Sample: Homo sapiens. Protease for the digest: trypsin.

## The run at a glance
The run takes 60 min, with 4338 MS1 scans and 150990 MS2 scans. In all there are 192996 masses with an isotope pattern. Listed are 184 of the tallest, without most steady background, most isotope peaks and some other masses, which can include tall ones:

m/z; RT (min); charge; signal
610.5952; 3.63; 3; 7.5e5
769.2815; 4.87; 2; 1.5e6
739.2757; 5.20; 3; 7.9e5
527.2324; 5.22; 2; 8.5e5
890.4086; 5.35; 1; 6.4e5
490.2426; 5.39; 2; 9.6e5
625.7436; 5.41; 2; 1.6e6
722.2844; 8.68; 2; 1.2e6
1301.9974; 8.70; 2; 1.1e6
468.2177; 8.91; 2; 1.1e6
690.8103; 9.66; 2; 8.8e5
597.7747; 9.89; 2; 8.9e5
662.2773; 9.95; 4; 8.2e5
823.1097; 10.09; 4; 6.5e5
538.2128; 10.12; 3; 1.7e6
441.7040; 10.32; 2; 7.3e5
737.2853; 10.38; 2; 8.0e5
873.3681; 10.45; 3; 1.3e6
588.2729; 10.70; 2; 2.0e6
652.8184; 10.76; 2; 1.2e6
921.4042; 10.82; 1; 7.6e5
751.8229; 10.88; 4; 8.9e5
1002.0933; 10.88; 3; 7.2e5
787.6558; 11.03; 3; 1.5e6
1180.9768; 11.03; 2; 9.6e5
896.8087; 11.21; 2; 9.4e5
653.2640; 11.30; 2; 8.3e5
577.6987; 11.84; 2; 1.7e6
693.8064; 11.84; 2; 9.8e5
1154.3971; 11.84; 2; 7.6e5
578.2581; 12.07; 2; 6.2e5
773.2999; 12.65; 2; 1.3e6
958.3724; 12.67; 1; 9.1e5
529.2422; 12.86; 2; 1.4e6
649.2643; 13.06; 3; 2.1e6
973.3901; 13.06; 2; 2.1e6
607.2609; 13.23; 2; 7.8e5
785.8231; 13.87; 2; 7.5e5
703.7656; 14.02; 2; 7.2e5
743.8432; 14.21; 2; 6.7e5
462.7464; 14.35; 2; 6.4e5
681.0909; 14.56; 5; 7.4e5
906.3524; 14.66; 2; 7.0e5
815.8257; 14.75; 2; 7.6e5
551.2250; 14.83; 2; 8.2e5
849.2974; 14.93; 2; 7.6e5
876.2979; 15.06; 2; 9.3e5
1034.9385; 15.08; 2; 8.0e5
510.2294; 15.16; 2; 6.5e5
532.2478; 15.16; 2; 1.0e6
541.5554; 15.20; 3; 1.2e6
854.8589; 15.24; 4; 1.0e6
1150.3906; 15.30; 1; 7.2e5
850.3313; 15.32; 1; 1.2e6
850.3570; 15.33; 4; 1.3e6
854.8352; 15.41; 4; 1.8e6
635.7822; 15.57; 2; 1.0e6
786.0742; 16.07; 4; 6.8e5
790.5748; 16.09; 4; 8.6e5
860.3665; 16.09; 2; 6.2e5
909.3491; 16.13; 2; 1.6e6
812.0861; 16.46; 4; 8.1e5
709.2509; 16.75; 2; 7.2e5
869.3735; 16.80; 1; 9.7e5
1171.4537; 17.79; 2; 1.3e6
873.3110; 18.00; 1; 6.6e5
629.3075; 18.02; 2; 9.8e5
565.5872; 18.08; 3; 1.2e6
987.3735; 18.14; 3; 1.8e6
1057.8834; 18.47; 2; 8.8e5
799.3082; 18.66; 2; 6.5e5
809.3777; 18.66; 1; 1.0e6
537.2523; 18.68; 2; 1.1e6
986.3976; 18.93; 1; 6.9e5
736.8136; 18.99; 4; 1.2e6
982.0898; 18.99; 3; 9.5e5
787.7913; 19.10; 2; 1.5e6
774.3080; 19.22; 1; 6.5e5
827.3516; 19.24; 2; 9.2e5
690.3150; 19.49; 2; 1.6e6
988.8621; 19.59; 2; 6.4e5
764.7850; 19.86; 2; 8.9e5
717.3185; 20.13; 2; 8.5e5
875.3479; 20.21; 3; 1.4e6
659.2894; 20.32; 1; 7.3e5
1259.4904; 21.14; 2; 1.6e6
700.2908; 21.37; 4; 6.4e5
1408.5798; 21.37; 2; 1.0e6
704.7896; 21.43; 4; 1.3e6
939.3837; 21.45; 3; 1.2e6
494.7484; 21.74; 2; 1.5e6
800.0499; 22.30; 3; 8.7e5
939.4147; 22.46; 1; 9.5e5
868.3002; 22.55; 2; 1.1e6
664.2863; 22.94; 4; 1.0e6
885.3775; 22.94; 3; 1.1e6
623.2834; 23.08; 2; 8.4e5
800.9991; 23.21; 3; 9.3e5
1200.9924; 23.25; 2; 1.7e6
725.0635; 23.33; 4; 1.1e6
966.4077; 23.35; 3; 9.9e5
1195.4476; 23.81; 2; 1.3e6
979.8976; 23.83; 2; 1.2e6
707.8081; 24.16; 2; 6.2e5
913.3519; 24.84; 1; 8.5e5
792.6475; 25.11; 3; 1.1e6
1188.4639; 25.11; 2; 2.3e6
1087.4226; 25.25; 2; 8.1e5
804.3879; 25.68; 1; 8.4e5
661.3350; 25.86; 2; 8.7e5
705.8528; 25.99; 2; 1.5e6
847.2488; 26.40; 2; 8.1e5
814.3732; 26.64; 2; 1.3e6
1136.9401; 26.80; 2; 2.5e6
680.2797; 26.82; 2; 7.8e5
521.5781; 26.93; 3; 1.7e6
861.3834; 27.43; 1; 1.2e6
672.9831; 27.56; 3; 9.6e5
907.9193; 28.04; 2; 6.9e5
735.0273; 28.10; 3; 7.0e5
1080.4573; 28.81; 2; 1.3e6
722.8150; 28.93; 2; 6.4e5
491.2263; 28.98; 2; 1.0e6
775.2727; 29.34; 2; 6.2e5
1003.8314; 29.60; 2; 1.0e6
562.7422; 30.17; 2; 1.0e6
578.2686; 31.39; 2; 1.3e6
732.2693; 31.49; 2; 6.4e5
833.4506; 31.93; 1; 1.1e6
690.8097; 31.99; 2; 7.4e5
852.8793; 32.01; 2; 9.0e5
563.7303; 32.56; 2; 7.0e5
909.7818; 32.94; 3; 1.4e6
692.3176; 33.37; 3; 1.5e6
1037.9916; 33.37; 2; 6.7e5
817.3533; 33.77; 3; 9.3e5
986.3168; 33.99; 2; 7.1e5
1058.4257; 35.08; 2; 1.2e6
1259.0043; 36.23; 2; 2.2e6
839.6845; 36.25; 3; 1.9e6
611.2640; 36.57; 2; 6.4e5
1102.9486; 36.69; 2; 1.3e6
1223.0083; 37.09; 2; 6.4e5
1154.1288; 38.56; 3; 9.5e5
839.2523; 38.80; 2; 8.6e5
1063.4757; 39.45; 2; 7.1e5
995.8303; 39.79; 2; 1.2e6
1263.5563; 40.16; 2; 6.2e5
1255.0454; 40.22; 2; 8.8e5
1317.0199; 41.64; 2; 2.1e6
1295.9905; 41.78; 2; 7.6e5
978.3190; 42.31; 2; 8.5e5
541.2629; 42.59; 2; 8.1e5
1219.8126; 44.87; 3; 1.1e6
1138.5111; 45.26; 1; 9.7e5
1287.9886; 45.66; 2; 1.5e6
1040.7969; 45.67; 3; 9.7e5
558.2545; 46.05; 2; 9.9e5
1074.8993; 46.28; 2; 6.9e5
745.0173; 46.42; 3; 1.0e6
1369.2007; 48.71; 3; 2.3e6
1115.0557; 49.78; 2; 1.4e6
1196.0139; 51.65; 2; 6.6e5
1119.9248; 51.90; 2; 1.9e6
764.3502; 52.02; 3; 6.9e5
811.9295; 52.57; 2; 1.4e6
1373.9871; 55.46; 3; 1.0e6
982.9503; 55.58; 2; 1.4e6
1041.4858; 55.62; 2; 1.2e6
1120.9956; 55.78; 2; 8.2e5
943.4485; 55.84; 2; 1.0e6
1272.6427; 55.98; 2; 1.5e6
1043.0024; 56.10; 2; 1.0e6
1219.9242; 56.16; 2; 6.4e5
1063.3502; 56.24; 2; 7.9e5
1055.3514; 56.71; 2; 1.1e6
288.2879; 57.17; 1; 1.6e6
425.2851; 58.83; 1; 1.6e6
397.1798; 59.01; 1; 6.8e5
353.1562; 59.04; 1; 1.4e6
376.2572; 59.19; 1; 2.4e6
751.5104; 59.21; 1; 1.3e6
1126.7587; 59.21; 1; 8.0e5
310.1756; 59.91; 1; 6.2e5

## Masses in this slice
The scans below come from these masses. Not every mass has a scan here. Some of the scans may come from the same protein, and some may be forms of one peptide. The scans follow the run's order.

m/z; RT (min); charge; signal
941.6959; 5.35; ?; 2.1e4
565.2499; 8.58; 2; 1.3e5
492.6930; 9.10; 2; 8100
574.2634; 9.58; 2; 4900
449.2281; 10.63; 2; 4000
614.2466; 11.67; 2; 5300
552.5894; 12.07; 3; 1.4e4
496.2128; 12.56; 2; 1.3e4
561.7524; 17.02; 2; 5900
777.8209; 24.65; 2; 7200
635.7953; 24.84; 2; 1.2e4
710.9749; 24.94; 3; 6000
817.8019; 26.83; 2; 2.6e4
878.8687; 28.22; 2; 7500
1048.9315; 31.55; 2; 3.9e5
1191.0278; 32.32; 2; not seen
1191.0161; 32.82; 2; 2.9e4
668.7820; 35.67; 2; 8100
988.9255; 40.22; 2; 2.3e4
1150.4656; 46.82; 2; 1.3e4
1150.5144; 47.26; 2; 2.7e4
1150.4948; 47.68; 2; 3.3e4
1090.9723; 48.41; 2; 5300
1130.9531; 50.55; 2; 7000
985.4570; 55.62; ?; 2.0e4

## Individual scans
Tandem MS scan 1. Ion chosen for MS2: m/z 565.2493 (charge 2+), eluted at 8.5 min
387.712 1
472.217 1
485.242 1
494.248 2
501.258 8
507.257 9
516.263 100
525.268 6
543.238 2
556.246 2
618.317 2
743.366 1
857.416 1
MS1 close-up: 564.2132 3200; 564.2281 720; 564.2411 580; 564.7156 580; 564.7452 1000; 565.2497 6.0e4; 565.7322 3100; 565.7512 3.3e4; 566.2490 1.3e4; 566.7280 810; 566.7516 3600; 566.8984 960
Best match: TSS[+79.9663]RESLNR
ID confidence: 0.40
Alternative assignments: TS[+79.9663]SRESLNR [0.30]; T[+79.9663]SSRESLNR [0.20]
Too few site-determining ions to place the modification firmly.
Annotation, assuming the first:
| m/z | ion |
|---|---|
| 387.712 | y6 2+ |
| 516.263 | p-H3PO4 2+ |
| 556.246 | p-H2O 2+ |
| 618.317 | y5 |
| 743.366 | b7-H3PO4 |
| 857.416 | b8-H3PO4 |

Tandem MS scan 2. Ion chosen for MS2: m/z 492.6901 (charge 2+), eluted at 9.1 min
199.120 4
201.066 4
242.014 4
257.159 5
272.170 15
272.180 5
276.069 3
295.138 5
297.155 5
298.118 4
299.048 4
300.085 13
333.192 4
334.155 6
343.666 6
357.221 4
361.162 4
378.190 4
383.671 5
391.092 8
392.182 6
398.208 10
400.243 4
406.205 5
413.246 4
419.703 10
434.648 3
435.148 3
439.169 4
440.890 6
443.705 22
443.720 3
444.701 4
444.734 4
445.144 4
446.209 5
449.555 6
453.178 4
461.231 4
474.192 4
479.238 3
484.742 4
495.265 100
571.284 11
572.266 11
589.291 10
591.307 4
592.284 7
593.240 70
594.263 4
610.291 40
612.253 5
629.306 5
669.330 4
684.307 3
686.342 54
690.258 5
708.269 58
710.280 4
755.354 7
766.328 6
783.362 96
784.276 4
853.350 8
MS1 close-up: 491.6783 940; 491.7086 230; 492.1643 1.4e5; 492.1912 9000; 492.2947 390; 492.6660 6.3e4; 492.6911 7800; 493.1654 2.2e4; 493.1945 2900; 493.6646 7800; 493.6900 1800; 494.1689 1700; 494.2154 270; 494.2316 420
Best match: MS[+79.9663]PQEGQK
ID confidence: 0.99
Annotation:
| m/z | ion |
|---|---|
| 201.066 | b2-H3PO4 |
| 257.159 | y2-H2O |
| 298.118 | b3-H3PO4 |
| 299.048 | b2 |
| 378.190 | y7-H3PO4 2+ |
| 443.705 | p-H3PO4 2+ |
| 461.231 | y4 |
| 571.284 | y5-H2O |
| 572.266 | y5-NH3 |
| 589.291 | y5 |
| 612.253 | b6-H3PO4 |
| 669.330 | y6-NH3 |
| 686.342 | y6 |
| 755.354 | y7-H3PO4 |
| 853.350 | y7 |

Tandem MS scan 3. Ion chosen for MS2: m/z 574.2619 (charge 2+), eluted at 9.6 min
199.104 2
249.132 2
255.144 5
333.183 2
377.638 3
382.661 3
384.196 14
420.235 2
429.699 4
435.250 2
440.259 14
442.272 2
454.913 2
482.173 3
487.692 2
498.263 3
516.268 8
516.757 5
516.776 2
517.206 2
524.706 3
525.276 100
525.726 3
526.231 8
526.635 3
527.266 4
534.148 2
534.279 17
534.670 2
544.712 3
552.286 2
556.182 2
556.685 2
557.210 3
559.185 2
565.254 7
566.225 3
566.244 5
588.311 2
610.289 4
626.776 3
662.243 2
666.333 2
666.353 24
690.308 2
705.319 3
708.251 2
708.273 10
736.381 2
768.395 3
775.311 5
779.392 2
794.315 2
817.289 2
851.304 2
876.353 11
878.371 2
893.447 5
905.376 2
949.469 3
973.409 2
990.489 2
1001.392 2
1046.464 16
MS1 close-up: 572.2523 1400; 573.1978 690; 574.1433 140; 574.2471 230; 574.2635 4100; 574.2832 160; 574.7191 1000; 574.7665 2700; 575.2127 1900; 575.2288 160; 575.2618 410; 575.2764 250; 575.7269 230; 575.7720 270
Best match: RSAS[+79.9663]PEPAPR
ID confidence: 0.90
Alternative assignments: RS[+79.9663]ASPEPAPR [0.10]
Too few site-determining ions to place the modification firmly.
Annotation, assuming the first:
| m/z | ion |
|---|---|
| 255.144 | y2-NH3 |
| 384.196 | b4-H3PO4 |
| 440.259 | y4 |
| 482.173 | b4 |
| 525.276 | p-H3PO4 2+ |
| 565.254 | p-H2O 2+ |
| 610.289 | b6-H3PO4 |
| 666.353 | y6 |
| 708.273 | b6 |
| 876.353 | b8 |
| 893.447 | y9-H3PO4 |
| 973.409 | b9 |

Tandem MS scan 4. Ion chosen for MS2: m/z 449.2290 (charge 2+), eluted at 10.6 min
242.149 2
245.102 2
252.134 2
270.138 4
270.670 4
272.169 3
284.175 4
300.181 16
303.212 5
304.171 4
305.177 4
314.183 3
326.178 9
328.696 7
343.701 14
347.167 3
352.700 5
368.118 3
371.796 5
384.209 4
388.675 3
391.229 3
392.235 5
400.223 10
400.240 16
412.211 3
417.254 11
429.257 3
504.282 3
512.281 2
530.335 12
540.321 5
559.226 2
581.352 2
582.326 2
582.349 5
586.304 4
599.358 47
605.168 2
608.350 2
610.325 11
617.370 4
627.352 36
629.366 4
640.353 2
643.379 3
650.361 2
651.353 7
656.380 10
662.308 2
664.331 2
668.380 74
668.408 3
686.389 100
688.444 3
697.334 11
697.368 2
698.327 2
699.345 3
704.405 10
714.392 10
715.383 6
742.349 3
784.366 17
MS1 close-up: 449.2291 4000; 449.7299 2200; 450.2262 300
Best match: ISS[+79.9663]LNKR
ID confidence: 0.75
Alternative assignments: ISS[+79.9663]INKR [0.15]
Leucine and isoleucine cannot be told apart here.
Annotation, assuming the first:
| m/z | ion |
|---|---|
| 300.181 | y5-H3PO4 2+ |
| 303.212 | y2 |
| 343.701 | y6-H3PO4 2+ |
| 368.118 | b3 |
| 400.223 | y3-NH3 |
| 400.240 | p-H3PO4 2+ |
| 417.254 | y3 |
| 530.335 | y4 |
| 599.358 | y5-H3PO4 |
| 686.389 | y6-H3PO4 |
| 697.334 | y5 |
| 784.366 | y6 |

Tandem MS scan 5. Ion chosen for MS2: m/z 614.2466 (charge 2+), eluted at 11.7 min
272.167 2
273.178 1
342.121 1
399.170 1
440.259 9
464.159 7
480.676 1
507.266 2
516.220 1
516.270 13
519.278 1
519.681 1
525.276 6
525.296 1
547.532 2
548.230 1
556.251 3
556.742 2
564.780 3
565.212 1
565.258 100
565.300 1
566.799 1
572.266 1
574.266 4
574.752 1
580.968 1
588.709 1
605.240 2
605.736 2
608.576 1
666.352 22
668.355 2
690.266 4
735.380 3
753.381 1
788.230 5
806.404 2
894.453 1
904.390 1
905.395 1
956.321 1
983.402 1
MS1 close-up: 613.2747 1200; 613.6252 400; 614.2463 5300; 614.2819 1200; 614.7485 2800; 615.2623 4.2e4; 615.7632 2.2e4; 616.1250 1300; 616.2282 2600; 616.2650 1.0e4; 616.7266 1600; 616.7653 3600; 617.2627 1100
Compared with scan 3, this peptide measures about 79.97 Da heavier. The peaks in common include that scan's y4 and y6. Moved by the same mass: scan 3's b6 to 788.230, b8 to 956.321.
Best match: RS[+79.9663]AS[+79.9663]PEPAPR
ID confidence: 0.99
Annotation:
| m/z | ion |
|---|---|
| 272.167 | y2 |
| 440.259 | y4 |
| 464.159 | b4-H3PO4 |
| 565.258 | p-H3PO4 2+ |
| 605.240 | p-H2O 2+ |
| 605.736 | p-NH3 2+ |
| 666.352 | y6 |
| 735.380 | y7-H3PO4 |
| 788.230 | b6 |
| 806.404 | y8-H3PO4 |
| 904.390 | y8 |
| 956.321 | b8 |

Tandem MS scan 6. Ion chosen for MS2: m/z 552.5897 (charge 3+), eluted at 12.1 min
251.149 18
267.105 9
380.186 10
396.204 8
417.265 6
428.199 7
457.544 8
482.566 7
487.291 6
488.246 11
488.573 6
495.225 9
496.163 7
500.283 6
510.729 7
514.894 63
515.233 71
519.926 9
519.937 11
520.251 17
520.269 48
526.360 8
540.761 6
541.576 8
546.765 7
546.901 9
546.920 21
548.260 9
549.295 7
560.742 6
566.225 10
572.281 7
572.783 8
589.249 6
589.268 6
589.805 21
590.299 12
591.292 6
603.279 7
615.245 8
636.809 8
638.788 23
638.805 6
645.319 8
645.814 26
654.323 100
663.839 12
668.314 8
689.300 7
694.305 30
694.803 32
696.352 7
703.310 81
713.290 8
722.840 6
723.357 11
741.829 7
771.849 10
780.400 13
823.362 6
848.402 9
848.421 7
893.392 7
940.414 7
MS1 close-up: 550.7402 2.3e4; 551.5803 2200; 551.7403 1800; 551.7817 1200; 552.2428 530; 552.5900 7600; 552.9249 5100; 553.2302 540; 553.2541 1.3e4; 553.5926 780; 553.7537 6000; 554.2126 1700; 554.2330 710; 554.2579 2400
Best match: LHEVGHERDS[+79.9663]LQR
ID confidence: 0.90
Annotation:
| m/z | ion |
|---|---|
| 251.149 | b2 |
| 380.186 | b3 |
| 514.894 | y12 3+ |
| 515.233 | y12 3+ isotope |
| 519.937 | p-H3PO4 3+ |
| 546.920 | p-NH3 3+ |
| 560.742 | y8 2+ |
| 566.225 | y4-NH3 |
| 589.268 | y9 2+ |
| 589.805 | y10-H3PO4 2+ |
| 638.788 | y10 2+ |
| 654.323 | y11-H3PO4 2+ |
| 694.305 | y11-H2O 2+ |
| 694.803 | y11-NH3 2+ |
| 703.310 | y11 2+ |
| 722.840 | y12-H3PO4 2+ |
| 771.849 | y12 2+ |

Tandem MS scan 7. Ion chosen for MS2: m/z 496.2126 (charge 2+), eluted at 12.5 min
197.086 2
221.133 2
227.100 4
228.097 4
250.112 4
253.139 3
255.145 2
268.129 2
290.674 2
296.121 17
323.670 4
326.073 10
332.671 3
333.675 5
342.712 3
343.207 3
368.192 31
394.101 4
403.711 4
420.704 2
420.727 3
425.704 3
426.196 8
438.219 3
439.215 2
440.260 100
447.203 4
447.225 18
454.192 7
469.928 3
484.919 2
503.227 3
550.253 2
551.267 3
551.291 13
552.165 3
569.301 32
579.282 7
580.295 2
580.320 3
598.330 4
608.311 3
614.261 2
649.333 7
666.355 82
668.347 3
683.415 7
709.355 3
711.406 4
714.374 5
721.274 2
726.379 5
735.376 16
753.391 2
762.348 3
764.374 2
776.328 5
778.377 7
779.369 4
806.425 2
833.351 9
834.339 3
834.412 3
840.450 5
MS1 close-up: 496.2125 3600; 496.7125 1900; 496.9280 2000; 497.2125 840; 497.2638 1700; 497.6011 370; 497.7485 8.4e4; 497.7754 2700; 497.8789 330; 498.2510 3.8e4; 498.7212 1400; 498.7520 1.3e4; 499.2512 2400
Compared with scan 3, the neutral mass is about 156.10 Da lighter. Recurring here: that scan's y4 and y6. Shifted by that mass: that scan's b4 to 326.073 (b3 here), b6 to 552.165 (b5 here).
Best match: SAS[+79.9663]PEPAPR
ID confidence: 0.99
Annotation:
| m/z | ion |
|---|---|
| 227.100 | int. PE |
| 228.097 | b3-H3PO4 |
| 255.145 | y2-NH3 |
| 326.073 | b3 |
| 343.207 | y3 |
| 368.192 | y7-H3PO4 2+ |
| 394.101 | int. S[+79.9663]PE |
| 403.711 | y8-H3PO4 2+ |
| 440.260 | y4 |
| 447.225 | p-H3PO4 2+ |
| 454.192 | b5-H3PO4 |
| 551.291 | y5-H2O |
| 552.165 | b5 |
| 569.301 | y5 |
| 649.333 | y6-NH3 |
| 666.355 | y6 |
| 735.376 | y7-H3PO4 |
| 833.351 | y7 |
Probably mixed in: RKPDTIEVQQM[+15.9949]K/3 at m/z 496.93, with b5 598.330, b6 711.406, y6 778.377, b7 840.450

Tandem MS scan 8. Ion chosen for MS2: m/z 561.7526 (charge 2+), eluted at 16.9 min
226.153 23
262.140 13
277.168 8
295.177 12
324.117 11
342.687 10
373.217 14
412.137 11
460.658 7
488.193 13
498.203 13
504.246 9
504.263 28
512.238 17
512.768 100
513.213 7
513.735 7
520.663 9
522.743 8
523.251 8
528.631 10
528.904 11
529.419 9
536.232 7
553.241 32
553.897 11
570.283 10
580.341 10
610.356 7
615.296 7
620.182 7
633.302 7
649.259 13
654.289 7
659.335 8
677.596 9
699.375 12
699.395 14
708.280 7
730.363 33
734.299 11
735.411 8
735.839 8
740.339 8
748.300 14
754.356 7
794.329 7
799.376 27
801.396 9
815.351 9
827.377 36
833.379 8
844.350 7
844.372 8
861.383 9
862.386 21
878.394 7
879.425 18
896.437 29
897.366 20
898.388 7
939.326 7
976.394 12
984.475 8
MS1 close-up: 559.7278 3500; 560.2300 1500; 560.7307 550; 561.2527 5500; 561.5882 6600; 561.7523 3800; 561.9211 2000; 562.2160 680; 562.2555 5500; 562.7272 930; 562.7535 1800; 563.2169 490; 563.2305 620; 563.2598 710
Best match: KPS[+79.9663]PEELDK
ID confidence: 0.99
Annotation:
| m/z | ion |
|---|---|
| 226.153 | b2 |
| 262.140 | y2 |
| 295.177 | b3-H3PO4 |
| 504.263 | y4 |
| 512.768 | p-H3PO4 2+ |
| 553.241 | p-NH3 2+ |
| 615.296 | y5-H2O |
| 633.302 | y5 |
| 730.363 | y6 |
| 748.300 | b6 |
| 799.376 | y7-H3PO4 |
| 833.379 | a7 |
| 844.350 | b7-NH3 |
| 861.383 | b7 |
| 896.437 | y8-H3PO4 |
| 897.366 | y7 |
| 976.394 | b8 |

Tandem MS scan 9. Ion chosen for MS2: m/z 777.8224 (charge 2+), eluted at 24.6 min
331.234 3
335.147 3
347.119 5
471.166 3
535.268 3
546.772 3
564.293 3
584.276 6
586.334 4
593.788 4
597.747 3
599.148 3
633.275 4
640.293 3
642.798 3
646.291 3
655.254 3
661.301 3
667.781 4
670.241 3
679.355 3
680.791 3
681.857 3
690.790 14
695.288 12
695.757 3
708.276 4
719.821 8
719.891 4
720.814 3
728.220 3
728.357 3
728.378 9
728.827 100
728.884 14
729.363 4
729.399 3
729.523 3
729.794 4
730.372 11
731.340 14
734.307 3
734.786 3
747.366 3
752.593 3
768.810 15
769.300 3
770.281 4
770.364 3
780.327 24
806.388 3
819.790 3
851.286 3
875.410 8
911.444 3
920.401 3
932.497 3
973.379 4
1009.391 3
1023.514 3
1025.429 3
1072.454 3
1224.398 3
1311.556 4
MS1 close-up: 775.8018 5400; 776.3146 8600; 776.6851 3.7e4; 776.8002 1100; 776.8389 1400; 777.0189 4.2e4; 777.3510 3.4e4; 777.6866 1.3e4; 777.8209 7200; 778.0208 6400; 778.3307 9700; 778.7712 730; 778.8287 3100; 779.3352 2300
Best match: SSDGSLS[+79.9663]HEEDLAK
ID confidence: 0.75
Alternative assignments: SSDGS[+79.9663]LSHEEDLAK [0.25]
Too few site-determining ions to place the modification firmly.
Annotation, assuming the first:
| m/z | ion |
|---|---|
| 331.234 | y3 |
| 347.119 | b4 |
| 584.276 | y11-H3PO4 2+ |
| 633.275 | y11 2+ |
| 690.790 | y12 2+ |
| 695.757 | b13-H2O 2+ |
| 728.827 | p-H3PO4 2+ |
| 734.307 | y13 2+ |
| 768.810 | p-H2O 2+ |
| 769.300 | p-NH3 2+ |
| 851.286 | b8 |
| 1023.514 | y9-H3PO4 |
| 1224.398 | b11 |

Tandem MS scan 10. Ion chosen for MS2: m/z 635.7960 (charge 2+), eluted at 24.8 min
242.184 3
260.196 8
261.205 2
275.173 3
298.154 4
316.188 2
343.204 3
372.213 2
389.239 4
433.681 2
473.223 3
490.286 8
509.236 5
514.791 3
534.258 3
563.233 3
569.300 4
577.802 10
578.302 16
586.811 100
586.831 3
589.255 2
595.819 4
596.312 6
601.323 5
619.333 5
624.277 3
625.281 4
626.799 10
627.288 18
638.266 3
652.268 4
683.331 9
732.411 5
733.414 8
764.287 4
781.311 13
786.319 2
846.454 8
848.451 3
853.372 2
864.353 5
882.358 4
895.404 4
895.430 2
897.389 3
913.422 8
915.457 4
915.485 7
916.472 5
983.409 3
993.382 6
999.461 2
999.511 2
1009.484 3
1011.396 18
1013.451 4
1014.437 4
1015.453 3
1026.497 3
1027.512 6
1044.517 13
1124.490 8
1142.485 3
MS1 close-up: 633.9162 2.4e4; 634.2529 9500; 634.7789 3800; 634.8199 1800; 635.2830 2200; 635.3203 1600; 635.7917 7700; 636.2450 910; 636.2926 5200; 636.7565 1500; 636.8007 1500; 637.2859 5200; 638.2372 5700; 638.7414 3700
Best match: KES[+79.9663]NLETELK
ID confidence: 0.99
Annotation:
| m/z | ion |
|---|---|
| 242.184 | y2-H2O |
| 260.196 | y2 |
| 372.213 | y3-NH3 |
| 389.239 | y3 |
| 473.223 | int. LETE |
| 490.286 | y4 |
| 563.233 | y9-NH3 2+ |
| 586.811 | p-H3PO4 2+ |
| 601.323 | y5-H2O |
| 619.333 | y5 |
| 624.277 | a5 |
| 626.799 | p-H2O 2+ |
| 627.288 | p-NH3 2+ |
| 652.268 | b5 |
| 683.331 | b6-H3PO4 |
| 732.411 | y6 |
| 764.287 | b6-NH3 |
| 781.311 | b6 |
| 846.454 | y7 |
| 864.353 | b7-H2O |
| 882.358 | b7 |
| 913.422 | b8-H3PO4 |
| 915.485 | y8-H3PO4 |
| 983.409 | a8 |
| 993.382 | b8-H2O |
| 1011.396 | b8 |
| 1013.451 | y8 |
| 1026.497 | b9-H3PO4 |
| 1044.517 | y9-H3PO4 |
| 1124.490 | b9 |
| 1142.485 | y9 |

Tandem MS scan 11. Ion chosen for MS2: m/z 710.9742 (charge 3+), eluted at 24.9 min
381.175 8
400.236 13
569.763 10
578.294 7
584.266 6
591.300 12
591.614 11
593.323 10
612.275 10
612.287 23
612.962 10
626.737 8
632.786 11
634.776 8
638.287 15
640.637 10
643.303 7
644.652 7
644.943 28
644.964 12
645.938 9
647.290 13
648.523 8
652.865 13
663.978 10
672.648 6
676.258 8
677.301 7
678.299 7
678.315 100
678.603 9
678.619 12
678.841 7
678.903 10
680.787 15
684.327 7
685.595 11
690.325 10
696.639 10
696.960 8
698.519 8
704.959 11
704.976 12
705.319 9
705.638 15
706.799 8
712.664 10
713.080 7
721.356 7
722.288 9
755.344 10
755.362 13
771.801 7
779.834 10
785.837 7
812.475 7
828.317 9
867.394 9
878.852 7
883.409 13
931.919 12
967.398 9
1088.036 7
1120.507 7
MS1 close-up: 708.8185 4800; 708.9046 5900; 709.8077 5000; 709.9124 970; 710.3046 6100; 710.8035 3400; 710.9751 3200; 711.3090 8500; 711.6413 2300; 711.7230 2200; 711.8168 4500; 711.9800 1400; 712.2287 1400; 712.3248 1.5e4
Best match: T[+79.9663]PSKEEIEKEC[+57.0215]EDTSLR
ID confidence: 0.70
Alternative assignments: TPS[+79.9663]KEEIEKEC[+57.0215]EDTSLR [0.20]
Too few site-determining ions to place the modification firmly.
Annotation, assuming the first:
| m/z | ion |
|---|---|
| 591.300 | y5 |
| 678.315 | p-H3PO4 3+ |
| 690.325 | y11 2+ |
| 704.976 | p-H2O 3+ |
| 828.317 | b13 2+ |
| 878.852 | b14 2+ |
| 883.409 | y14 2+ |
| 1120.507 | y9-NH3 |

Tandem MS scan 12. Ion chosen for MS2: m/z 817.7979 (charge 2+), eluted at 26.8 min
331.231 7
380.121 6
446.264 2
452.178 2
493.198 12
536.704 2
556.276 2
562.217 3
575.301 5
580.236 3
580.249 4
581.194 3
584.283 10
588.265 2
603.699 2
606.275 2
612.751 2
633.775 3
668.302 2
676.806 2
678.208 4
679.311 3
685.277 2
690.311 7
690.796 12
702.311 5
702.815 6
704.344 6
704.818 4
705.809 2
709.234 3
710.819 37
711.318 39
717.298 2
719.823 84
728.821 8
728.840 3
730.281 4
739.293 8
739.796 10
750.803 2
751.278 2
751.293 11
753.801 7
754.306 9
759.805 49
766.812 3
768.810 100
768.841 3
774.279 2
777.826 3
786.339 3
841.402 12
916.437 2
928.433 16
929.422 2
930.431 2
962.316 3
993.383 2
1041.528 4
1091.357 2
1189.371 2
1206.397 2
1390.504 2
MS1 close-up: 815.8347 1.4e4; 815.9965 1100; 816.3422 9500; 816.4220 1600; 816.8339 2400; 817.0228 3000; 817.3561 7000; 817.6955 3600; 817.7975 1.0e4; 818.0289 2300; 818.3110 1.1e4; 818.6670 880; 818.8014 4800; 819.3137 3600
Best match: SS[+79.9663]DGS[+79.9663]LSHEEDLAK
ID confidence: 0.60
Alternative assignments: S[+79.9663]SDGS[+79.9663]LSHEEDLAK [0.40]
Too few site-determining ions to place the modification firmly.
Annotation, assuming the first:
| m/z | ion |
|---|---|
| 331.231 | y3 |
| 446.264 | y4 |
| 575.301 | y5 |
| 584.283 | y11-H3PO4 2+ |
| 603.699 | b11-H3PO4 2+ |
| 690.796 | y12 2+ |
| 704.344 | y6 |
| 709.234 | b12 2+ |
| 768.810 | p-H3PO4 2+ |
| 774.279 | y13 2+ |
| 841.402 | y7 |
| 928.433 | y8 |
| 962.316 | b9-H3PO4 |
| 1041.528 | y9 |
| 1091.357 | b10-H3PO4 |
| 1206.397 | b11-H3PO4 |
| 1390.504 | b13-H3PO4 |

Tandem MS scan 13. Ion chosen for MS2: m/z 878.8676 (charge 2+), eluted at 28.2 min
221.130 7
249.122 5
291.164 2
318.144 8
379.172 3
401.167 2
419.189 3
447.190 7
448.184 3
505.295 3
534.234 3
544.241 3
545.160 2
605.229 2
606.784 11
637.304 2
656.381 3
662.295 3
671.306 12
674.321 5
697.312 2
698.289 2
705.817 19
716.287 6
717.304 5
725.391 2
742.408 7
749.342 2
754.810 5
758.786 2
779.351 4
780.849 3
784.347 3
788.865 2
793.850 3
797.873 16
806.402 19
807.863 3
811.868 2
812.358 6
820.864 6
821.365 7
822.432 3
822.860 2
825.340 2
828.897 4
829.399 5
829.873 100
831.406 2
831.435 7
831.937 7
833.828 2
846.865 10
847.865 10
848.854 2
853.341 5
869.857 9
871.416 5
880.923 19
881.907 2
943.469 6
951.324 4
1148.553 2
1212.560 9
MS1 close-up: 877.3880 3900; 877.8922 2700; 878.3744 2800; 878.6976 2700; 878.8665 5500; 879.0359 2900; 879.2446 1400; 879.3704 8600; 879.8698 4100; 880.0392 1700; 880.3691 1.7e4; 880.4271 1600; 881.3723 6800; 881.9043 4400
Best match: TFS[+79.9663]EPGDHPGM[+15.9949]LTSGK
ID confidence: 0.99
Annotation:
| m/z | ion |
|---|---|
| 221.130 | a2 |
| 249.122 | b2 |
| 291.164 | y3 |
| 318.144 | b3-H3PO4 |
| 447.190 | b4-H3PO4 |
| 505.295 | y5 |
| 544.241 | b5-H3PO4 |
| 545.160 | b4 |
| 606.784 | y12 2+ |
| 662.295 | y13-H2O 2+ |
| 671.306 | y13 2+ |
| 705.817 | y14-H3PO4 2+ |
| 716.287 | b7-H3PO4 |
| 742.408 | y8-CH4SO |
| 754.810 | y14 2+ |
| 779.351 | y15-H3PO4 2+ |
| 806.402 | y8 |
| 829.873 | p-H3PO4 2+ |
| 846.865 | p-CH4SO 2+ |
| 853.341 | b8-H3PO4 |
| 869.857 | p-H2O 2+ |
| 943.469 | y9 |
| 951.324 | b8 |
| 1212.560 | y12 |

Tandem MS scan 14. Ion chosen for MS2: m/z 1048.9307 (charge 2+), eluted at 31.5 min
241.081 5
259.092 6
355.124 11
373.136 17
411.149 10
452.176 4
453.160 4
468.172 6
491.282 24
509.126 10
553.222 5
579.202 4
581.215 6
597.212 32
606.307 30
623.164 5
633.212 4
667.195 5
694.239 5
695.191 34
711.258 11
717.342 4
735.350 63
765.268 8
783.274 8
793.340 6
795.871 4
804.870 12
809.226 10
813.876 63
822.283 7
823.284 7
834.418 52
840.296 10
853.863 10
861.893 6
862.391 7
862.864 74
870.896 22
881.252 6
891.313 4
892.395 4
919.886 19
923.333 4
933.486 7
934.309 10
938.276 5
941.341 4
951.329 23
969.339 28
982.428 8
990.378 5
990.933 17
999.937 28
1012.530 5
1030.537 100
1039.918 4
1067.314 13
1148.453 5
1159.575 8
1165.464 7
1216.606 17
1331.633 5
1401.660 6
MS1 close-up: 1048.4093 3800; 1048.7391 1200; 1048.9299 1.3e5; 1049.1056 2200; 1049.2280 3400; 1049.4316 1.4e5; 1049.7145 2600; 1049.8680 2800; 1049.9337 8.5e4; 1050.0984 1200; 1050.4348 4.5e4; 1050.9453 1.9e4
Best match: EENPES[+79.9663]DGEPVVEDGTSVK
ID confidence: 0.99
Annotation:
| m/z | ion |
|---|---|
| 241.081 | b2-H2O |
| 259.092 | b2 |
| 355.124 | b3-H2O |
| 373.136 | b3 |
| 452.176 | b4-H2O |
| 453.160 | b4-NH3 |
| 491.282 | y5 |
| 509.126 | int. PES[+79.9663]D |
| 581.215 | b5-H2O |
| 606.307 | y6 |
| 695.191 | int. PES[+79.9663]DGE |
| 717.342 | y7-H2O |
| 735.350 | y7 |
| 783.274 | b7-H3PO4 |
| 813.876 | y16-H3PO4 2+ |
| 834.418 | y8 |
| 840.296 | b8-H3PO4 |
| 853.863 | y16-H2O 2+ |
| 862.864 | y16 2+ |
| 870.896 | y17-H3PO4 2+ |
| 881.252 | b7 |
| 919.886 | y17 2+ |
| 933.486 | y9 |
| 938.276 | b8 |
| 969.339 | b9-H3PO4 |
| 999.937 | p-H3PO4 2+ |
| 1012.530 | y10-H2O |
| 1030.537 | y10 |
| 1039.918 | p-H2O 2+ |
| 1067.314 | b9 |
| 1159.575 | y11 |
| 1165.464 | b11-H3PO4 |
| 1216.606 | y12 |
| 1331.633 | y13 |

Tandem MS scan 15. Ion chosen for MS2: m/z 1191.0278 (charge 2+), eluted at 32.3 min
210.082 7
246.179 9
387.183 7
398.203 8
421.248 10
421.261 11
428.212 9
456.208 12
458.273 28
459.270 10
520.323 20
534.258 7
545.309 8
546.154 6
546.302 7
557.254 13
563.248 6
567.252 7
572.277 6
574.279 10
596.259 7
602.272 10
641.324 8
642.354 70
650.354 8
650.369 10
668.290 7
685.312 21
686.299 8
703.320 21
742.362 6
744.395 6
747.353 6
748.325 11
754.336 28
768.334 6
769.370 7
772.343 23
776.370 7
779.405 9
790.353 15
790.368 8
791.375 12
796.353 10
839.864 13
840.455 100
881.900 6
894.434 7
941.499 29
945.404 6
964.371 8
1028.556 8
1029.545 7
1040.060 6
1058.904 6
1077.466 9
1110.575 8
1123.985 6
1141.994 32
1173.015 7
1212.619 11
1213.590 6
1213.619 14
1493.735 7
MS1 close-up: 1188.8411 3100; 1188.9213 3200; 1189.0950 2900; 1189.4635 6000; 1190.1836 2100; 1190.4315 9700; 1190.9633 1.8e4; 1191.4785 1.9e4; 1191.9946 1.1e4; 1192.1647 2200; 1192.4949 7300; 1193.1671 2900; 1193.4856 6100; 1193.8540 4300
Best match: ASLDSQTSPDS[+79.9663]PSSTPTPSPVSR
ID confidence: 0.95
Annotation:
| m/z | ion |
|---|---|
| 387.183 | b4 |
| 456.208 | b5-H2O |
| 458.273 | y4 |
| 545.309 | y5 |
| 574.279 | a6 |
| 602.272 | b6 |
| 641.324 | y13-H3PO4 2+ |
| 642.354 | y6 |
| 685.312 | b7-H2O |
| 686.299 | b7-NH3 |
| 703.320 | b7 |
| 747.353 | y15-H3PO4 2+ |
| 772.343 | b8-H2O |
| 790.353 | b8 |
| 796.353 | y15 2+ |
| 839.864 | y16 2+ |
| 840.455 | y8 |
| 941.499 | y9 |
| 945.404 | y18-H2O 2+ |
| 1212.619 | y12 |
| 1213.619 | y12 isotope |
| 1493.735 | y15-H3PO4 |

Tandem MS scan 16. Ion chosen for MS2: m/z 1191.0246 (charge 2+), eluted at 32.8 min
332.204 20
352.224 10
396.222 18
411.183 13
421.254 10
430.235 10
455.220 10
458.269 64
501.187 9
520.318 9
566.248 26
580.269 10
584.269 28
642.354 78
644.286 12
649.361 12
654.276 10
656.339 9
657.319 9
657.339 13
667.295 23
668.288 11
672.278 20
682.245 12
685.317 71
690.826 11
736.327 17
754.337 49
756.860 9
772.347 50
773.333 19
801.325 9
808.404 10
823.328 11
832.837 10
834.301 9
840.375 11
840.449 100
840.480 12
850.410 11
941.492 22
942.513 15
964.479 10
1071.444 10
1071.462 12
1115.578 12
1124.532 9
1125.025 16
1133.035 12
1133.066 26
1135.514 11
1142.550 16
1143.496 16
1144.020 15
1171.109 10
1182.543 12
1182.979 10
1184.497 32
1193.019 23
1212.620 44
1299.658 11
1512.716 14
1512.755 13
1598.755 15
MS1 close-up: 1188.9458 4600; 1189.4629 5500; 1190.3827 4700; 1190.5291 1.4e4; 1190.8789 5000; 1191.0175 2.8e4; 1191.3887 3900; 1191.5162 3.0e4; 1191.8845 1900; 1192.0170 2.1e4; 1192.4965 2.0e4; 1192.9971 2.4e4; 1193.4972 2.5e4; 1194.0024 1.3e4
Best match: ASLDS[+79.9663]QTSPDSPSSTPTPSPVSR
ID confidence: 0.50
Alternative assignments: AS[+79.9663]LDSQTSPDSPSSTPTPSPVSR [0.30]; ASLDSQT[+79.9663]SPDSPSSTPTPSPVSR [0.05]; something unlisted [0.15]
Too few site-determining ions to place the modification firmly.
Annotation, assuming the first:
| m/z | ion |
|---|---|
| 458.269 | y4 |
| 584.269 | b6-H3PO4 |
| 642.354 | y6 |
| 682.245 | b6 |
| 685.317 | b7-H3PO4 |
| 772.347 | b8-H3PO4 |
| 840.449 | y8 |
| 850.410 | y17 2+ |
| 941.492 | y9 |
| 1071.462 | b11-H3PO4 |
| 1115.578 | y11 |
| 1212.620 | y12 |
| 1299.658 | y13 |
| 1598.755 | y16 |

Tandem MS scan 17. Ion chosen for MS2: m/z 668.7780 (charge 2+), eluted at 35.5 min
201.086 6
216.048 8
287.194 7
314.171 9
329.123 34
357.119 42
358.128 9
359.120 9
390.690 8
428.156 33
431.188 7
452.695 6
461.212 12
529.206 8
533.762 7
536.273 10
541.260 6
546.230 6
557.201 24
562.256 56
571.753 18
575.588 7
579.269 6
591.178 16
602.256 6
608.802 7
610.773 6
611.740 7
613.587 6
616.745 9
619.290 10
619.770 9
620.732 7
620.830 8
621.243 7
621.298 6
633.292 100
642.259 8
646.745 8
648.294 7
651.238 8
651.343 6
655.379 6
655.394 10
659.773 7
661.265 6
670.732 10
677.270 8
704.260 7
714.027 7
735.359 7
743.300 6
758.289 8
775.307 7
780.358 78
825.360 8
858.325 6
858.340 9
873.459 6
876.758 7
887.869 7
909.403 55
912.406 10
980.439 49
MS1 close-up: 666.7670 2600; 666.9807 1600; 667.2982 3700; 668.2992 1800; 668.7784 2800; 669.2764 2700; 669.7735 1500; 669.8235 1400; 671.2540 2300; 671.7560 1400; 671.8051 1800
Best match: Y[+79.9663]LAEFATGNDR
ID confidence: 0.99
Annotation:
| m/z | ion |
|---|---|
| 201.086 | int. AE |
| 314.171 | int. LAE |
| 329.123 | a2 |
| 357.119 | b2 |
| 390.690 | y7 2+ |
| 428.156 | b3 |
| 461.212 | y4 |
| 529.206 | a4 |
| 557.201 | b4 |
| 562.256 | y5 |
| 633.292 | y6 |
| 659.773 | p-H2O 2+ |
| 704.260 | b5 |
| 775.307 | b6 |
| 780.358 | y7 |
| 858.340 | b7-H2O |
| 909.403 | y8 |
| 980.439 | y9 |

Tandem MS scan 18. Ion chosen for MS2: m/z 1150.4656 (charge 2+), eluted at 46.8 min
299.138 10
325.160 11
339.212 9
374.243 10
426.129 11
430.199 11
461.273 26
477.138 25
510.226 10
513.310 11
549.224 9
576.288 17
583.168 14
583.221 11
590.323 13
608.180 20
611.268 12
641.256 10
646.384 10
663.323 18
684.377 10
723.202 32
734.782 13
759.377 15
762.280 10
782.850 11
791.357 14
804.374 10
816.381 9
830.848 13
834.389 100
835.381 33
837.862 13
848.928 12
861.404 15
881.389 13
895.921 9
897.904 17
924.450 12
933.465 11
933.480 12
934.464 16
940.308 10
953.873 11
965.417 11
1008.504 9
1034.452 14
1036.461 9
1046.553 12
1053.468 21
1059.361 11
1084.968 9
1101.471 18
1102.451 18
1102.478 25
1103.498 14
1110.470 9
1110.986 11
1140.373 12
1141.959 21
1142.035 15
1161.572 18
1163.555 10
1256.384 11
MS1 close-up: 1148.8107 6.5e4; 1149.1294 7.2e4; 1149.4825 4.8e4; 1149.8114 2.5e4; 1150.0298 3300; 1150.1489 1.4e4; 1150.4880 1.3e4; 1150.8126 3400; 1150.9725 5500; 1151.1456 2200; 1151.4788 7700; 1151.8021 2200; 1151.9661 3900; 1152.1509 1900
Best match: PPS[+79.9663]DMDSEAEDLVGNSDSLNK
ID confidence: 0.95
Annotation:
| m/z | ion |
|---|---|
| 374.243 | y3 |
| 461.273 | y4 |
| 477.138 | b4 |
| 576.288 | y5 |
| 608.180 | b5 |
| 663.323 | y6 |
| 723.202 | b6 |
| 759.377 | y7-H2O |
| 816.381 | y8-H2O |
| 834.389 | y8 |
| 837.862 | y16-H2O 2+ |
| 933.465 | y9 |
| 1046.553 | y10 |
| 1101.471 | p-H3PO4 2+ |
| 1141.959 | p-NH3 2+ |
| 1161.572 | y11 |

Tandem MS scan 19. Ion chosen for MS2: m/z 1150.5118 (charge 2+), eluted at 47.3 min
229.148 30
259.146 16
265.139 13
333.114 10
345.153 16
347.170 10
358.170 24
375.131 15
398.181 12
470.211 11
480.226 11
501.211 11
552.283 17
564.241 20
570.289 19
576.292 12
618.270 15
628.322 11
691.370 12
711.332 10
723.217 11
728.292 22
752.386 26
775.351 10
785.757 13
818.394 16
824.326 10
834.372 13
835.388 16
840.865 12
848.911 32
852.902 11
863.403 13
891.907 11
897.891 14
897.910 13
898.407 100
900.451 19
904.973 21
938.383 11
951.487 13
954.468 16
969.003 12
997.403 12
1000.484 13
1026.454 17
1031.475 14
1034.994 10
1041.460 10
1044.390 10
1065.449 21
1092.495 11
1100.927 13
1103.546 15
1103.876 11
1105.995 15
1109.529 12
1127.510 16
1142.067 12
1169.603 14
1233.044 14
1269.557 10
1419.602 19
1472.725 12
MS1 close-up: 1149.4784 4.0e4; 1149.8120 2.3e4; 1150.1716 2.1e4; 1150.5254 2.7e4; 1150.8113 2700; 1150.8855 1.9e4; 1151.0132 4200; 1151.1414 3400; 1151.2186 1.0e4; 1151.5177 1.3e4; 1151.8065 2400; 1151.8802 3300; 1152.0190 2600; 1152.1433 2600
Best match: SMSSIPPYPASSLASSS[+79.9663]PPGSGR
ID confidence: 0.55
Alternative assignments: SMSSIPPYPASSLASS[+79.9663]SPPGSGR [0.20]; SMSSIPPYPASSLASSSPPGS[+79.9663]GR [0.15]; something unlisted [0.10]
Too few site-determining ions to place the modification firmly.
Annotation, assuming the first:
| m/z | ion |
|---|---|
| 375.131 | b4-H2O |
| 552.283 | y6-H2O |
| 570.289 | y6 |
| 824.326 | y8 |
| 840.865 | y17-NH3 2+ |
| 848.911 | y18-H3PO4 2+ |
| 863.403 | b8 |
| 897.910 | y18 2+ |
| 1031.475 | b10 |
| 1041.460 | y21 2+ |
| 1269.557 | y13 |
| 1419.602 | y15-H2O |

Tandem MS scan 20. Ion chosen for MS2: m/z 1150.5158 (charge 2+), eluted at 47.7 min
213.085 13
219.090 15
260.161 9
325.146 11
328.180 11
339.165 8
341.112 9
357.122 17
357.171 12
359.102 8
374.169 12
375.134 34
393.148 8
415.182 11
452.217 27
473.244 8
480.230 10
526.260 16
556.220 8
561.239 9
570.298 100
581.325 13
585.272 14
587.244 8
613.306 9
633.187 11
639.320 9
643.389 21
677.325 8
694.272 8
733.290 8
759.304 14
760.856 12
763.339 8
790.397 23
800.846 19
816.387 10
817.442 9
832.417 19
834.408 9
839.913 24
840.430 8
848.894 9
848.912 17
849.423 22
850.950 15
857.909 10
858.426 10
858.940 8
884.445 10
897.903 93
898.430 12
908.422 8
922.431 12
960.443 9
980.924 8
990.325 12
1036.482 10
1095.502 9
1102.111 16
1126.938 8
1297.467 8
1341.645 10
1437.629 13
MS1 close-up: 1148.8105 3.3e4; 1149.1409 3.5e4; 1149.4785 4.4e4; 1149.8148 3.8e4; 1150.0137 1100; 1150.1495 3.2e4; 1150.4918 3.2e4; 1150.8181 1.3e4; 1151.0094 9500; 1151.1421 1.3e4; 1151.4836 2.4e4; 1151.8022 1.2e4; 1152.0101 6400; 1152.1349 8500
Best match: SMSSIPPYPASSLASSS[+79.9663]PPGSGR
ID confidence: 0.75
Alternative assignments: SMSSIPPYPASSLAS[+79.9663]SSPPGSGR [0.05]; something unlisted [0.20]
Too few site-determining ions to place the modification firmly.
Annotation, assuming the first:
| m/z | ion |
|---|---|
| 339.165 | int. PPGS |
| 375.134 | b4-H2O |
| 393.148 | b4 |
| 473.244 | y5 |
| 526.260 | int. PPYPA |
| 570.298 | y6 |
| 585.272 | b6-H2O |
| 639.320 | y7-H3PO4 |
| 800.846 | y16 2+ |
| 848.912 | y18-H3PO4 2+ |
| 897.903 | y18 2+ |
| 960.443 | b9 |
| 1437.629 | y15 |

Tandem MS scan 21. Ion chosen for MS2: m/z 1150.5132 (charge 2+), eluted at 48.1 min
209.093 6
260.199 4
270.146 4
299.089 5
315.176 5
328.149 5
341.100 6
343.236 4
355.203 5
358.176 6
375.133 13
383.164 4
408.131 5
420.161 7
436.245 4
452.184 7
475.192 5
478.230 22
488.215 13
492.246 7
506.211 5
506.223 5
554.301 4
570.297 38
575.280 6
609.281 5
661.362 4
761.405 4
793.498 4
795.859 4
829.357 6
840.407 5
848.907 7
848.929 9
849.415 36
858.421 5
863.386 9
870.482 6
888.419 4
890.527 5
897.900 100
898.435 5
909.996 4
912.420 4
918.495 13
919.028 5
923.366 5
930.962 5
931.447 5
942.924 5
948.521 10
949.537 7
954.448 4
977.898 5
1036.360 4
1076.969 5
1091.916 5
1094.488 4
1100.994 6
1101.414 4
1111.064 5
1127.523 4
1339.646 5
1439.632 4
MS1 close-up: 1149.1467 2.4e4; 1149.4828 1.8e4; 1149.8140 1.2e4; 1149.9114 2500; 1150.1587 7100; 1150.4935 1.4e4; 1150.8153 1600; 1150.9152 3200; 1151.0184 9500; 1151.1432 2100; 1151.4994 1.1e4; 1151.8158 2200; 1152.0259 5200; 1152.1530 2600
Best match: SMSSIPPYPASSLASSS[+79.9663]PPGSGR
ID confidence: 0.25
Alternative assignments: SMSSIPPYPASSLAS[+79.9663]SSPPGSGR [0.15]; SMSSIPPYPASS[+79.9663]LASSSPPGSGR [0.05]; SMSSIPPYPASSLASS[+79.9663]SPPGSGR [0.05]; something unlisted [0.50]
Too few site-determining ions to place the modification firmly.
Annotation, assuming the first:
| m/z | ion |
|---|---|
| 358.176 | y4-H2O |
| 375.133 | b4-H2O |
| 478.230 | a5 |
| 488.215 | b5-H2O |
| 506.223 | b5 |
| 570.297 | y6 |
| 848.907 | y18-H3PO4 2+ |
| 863.386 | b8 |
| 897.900 | y18 2+ |
| 954.448 | y19 2+ |
| 1339.646 | y15-H3PO4 |

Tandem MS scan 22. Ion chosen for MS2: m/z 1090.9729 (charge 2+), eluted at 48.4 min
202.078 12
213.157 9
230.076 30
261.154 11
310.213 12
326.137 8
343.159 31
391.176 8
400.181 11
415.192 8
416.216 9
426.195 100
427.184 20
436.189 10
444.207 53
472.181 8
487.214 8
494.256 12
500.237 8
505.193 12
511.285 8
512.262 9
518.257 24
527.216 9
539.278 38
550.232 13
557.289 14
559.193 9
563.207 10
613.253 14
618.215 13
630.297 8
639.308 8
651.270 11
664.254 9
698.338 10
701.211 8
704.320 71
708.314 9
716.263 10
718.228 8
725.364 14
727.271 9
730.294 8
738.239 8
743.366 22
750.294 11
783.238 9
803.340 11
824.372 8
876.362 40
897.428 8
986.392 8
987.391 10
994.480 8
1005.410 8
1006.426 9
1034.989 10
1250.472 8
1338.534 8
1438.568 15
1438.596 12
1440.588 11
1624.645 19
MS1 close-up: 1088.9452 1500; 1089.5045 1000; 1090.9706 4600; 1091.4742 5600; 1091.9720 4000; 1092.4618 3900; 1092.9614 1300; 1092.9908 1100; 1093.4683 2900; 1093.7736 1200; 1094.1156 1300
Best match: DNLTLWTSDMQGDGEEQNK
ID confidence: 0.99
Annotation:
| m/z | ion |
|---|---|
| 202.078 | a2 |
| 230.076 | b2 |
| 261.154 | y2 |
| 326.137 | b3-NH3 |
| 343.159 | b3 |
| 426.195 | b4-H2O |
| 427.184 | b4-NH3 |
| 444.207 | b4 |
| 518.257 | y4 |
| 539.278 | b5-H2O |
| 557.289 | b5 |
| 704.320 | y6 |
| 725.364 | b6-H2O |
| 743.366 | b6 |
| 876.362 | y8 |
| 987.391 | y9-NH3 |
| 1438.568 | y13 |
| 1624.645 | y14 |

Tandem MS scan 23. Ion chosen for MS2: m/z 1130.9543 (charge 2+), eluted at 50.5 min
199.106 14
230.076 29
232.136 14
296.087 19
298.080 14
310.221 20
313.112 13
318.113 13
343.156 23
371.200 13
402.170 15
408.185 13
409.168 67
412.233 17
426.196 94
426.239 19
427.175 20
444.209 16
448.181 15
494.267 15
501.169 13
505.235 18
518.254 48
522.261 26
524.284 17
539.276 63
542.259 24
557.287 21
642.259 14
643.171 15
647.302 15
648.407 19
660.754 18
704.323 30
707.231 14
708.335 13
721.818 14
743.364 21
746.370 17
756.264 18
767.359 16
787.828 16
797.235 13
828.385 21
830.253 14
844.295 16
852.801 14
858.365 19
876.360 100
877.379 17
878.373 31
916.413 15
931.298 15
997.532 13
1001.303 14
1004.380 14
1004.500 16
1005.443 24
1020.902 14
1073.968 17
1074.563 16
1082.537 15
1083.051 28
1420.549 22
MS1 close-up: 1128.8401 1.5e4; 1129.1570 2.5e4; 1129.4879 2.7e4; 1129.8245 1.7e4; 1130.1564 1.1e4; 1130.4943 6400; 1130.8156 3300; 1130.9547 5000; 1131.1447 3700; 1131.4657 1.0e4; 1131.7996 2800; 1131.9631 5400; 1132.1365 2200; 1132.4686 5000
Compared with scan 22, the neutral mass is about 79.96 Da heavier. The peaks in common include scan 22's b2, b3, b4, b5, b6, y4, y6 and y8.
Best match: DNLTLWTS[+79.9663]DMQGDGEEQNK
ID confidence: 0.60
Alternative assignments: DNLTLWT[+79.9663]SDMQGDGEEQNK [0.40]
Too few site-determining ions to place the modification firmly.
Annotation, assuming the first:
| m/z | ion |
|---|---|
| 230.076 | b2 |
| 343.156 | b3 |
| 371.200 | y3-H2O |
| 426.196 | b4-H2O |
| 427.175 | b4-NH3 |
| 444.209 | b4 |
| 518.254 | y4 |
| 539.276 | b5-H2O |
| 557.287 | b5 |
| 647.302 | y5 |
| 704.323 | y6 |
| 743.364 | b6 |
| 844.295 | y14-NH3 2+ |
| 852.801 | y14 2+ |
| 858.365 | y8-H2O |
| 876.360 | y8 |
| 1420.549 | y13-H3PO4 |

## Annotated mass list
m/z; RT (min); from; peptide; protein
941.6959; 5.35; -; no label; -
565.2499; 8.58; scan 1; TSS[+79.9663]RESLNR (site uncertain); GOLGA4
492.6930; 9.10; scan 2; MS[+79.9663]PQEGQK; TRIM22
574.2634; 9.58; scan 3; RSAS[+79.9663]PEPAPR (site uncertain); ARHGEF15
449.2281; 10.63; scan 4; ISS[+79.9663]LNKR (I or L uncertain); TRIM22 (or a close relative)
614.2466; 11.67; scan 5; RS[+79.9663]AS[+79.9663]PEPAPR; ARHGEF15
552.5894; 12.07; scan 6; LHEVGHERDS[+79.9663]LQR; PPFIA1
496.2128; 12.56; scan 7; SAS[+79.9663]PEPAPR; ARHGEF15
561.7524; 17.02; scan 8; KPS[+79.9663]PEELDK; UBAC1
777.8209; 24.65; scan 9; SSDGSLS[+79.9663]HEEDLAK (site uncertain); PPFIA1
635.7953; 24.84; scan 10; KES[+79.9663]NLETELK; GOLGA4
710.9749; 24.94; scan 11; T[+79.9663]PSKEEIEKEC[+57.0215]EDTSLR (site uncertain); R3HDM2
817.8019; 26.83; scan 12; SS[+79.9663]DGS[+79.9663]LSHEEDLAK (site uncertain); PPFIA1
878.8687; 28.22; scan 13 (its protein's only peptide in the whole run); TFS[+79.9663]EPGDHPGM[+15.9949]LTSGK; UCK1 (rests on one peptide)
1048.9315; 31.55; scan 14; EENPES[+79.9663]DGEPVVEDGTSVK; GOLGA4
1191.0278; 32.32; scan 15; ASLDSQTSPDS[+79.9663]PSSTPTPSPVSR; ARHGEF15
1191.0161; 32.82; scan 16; ASLDS[+79.9663]QTSPDSPSSTPTPSPVSR (site uncertain); ARHGEF15
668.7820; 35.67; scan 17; Y[+79.9663]LAEFATGNDR; YWHAE
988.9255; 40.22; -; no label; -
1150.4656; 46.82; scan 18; PPS[+79.9663]DMDSEAEDLVGNSDSLNK; GOLGA4
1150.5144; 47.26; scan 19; SMSSIPPYPASSLASSS[+79.9663]PPGSGR (site uncertain); PPFIA1
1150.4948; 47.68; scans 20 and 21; SMSSIPPYPASSLASSS[+79.9663]PPGSGR (uncertain); PPFIA1, if the peptide is right
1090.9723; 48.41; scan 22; DNLTLWTSDMQGDGEEQNK; YWHAE
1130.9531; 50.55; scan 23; DNLTLWTS[+79.9663]DMQGDGEEQNK (site uncertain); YWHAE
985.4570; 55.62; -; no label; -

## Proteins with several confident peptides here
- Scans 1, 10, 14 and 18: 4 peptides of Golgin subfamily A member 4 (GOLGA4, Q13439). These scans cover residues 96-104, 116-136, 261-279 and 1512-1521 of its 2230 residues.
- Scans 2 and 4: 2 peptides of E3 ubiquitin-protein ligase TRIM22 (TRIM22, Q8IYM9). These scans cover residues 86-93 and 375-381 of its 498 residues. 1 of the peptides could also come from a close relative.
- Scans 3, 5, 7, 15 and 16: 3 peptides of Rho guanine nucleotide exchange factor 15 (ARHGEF15, O94989). These scans cover residues 83-115 of its 841 residues.
- Scans 6, 9, 12 and 19: 3 peptides of Liprin-alpha-1 (PPFIA1, Q13136). These scans cover residues 68-80, 238-251 and 677-699 of its 1202 residues. Scans 20 and 21 may belong here too.
- Scans 17, 22 and 23: 2 peptides of 14-3-3 protein epsilon (YWHAE, P62258). These scans cover residues 131-141 and 226-244 of its 255 residues.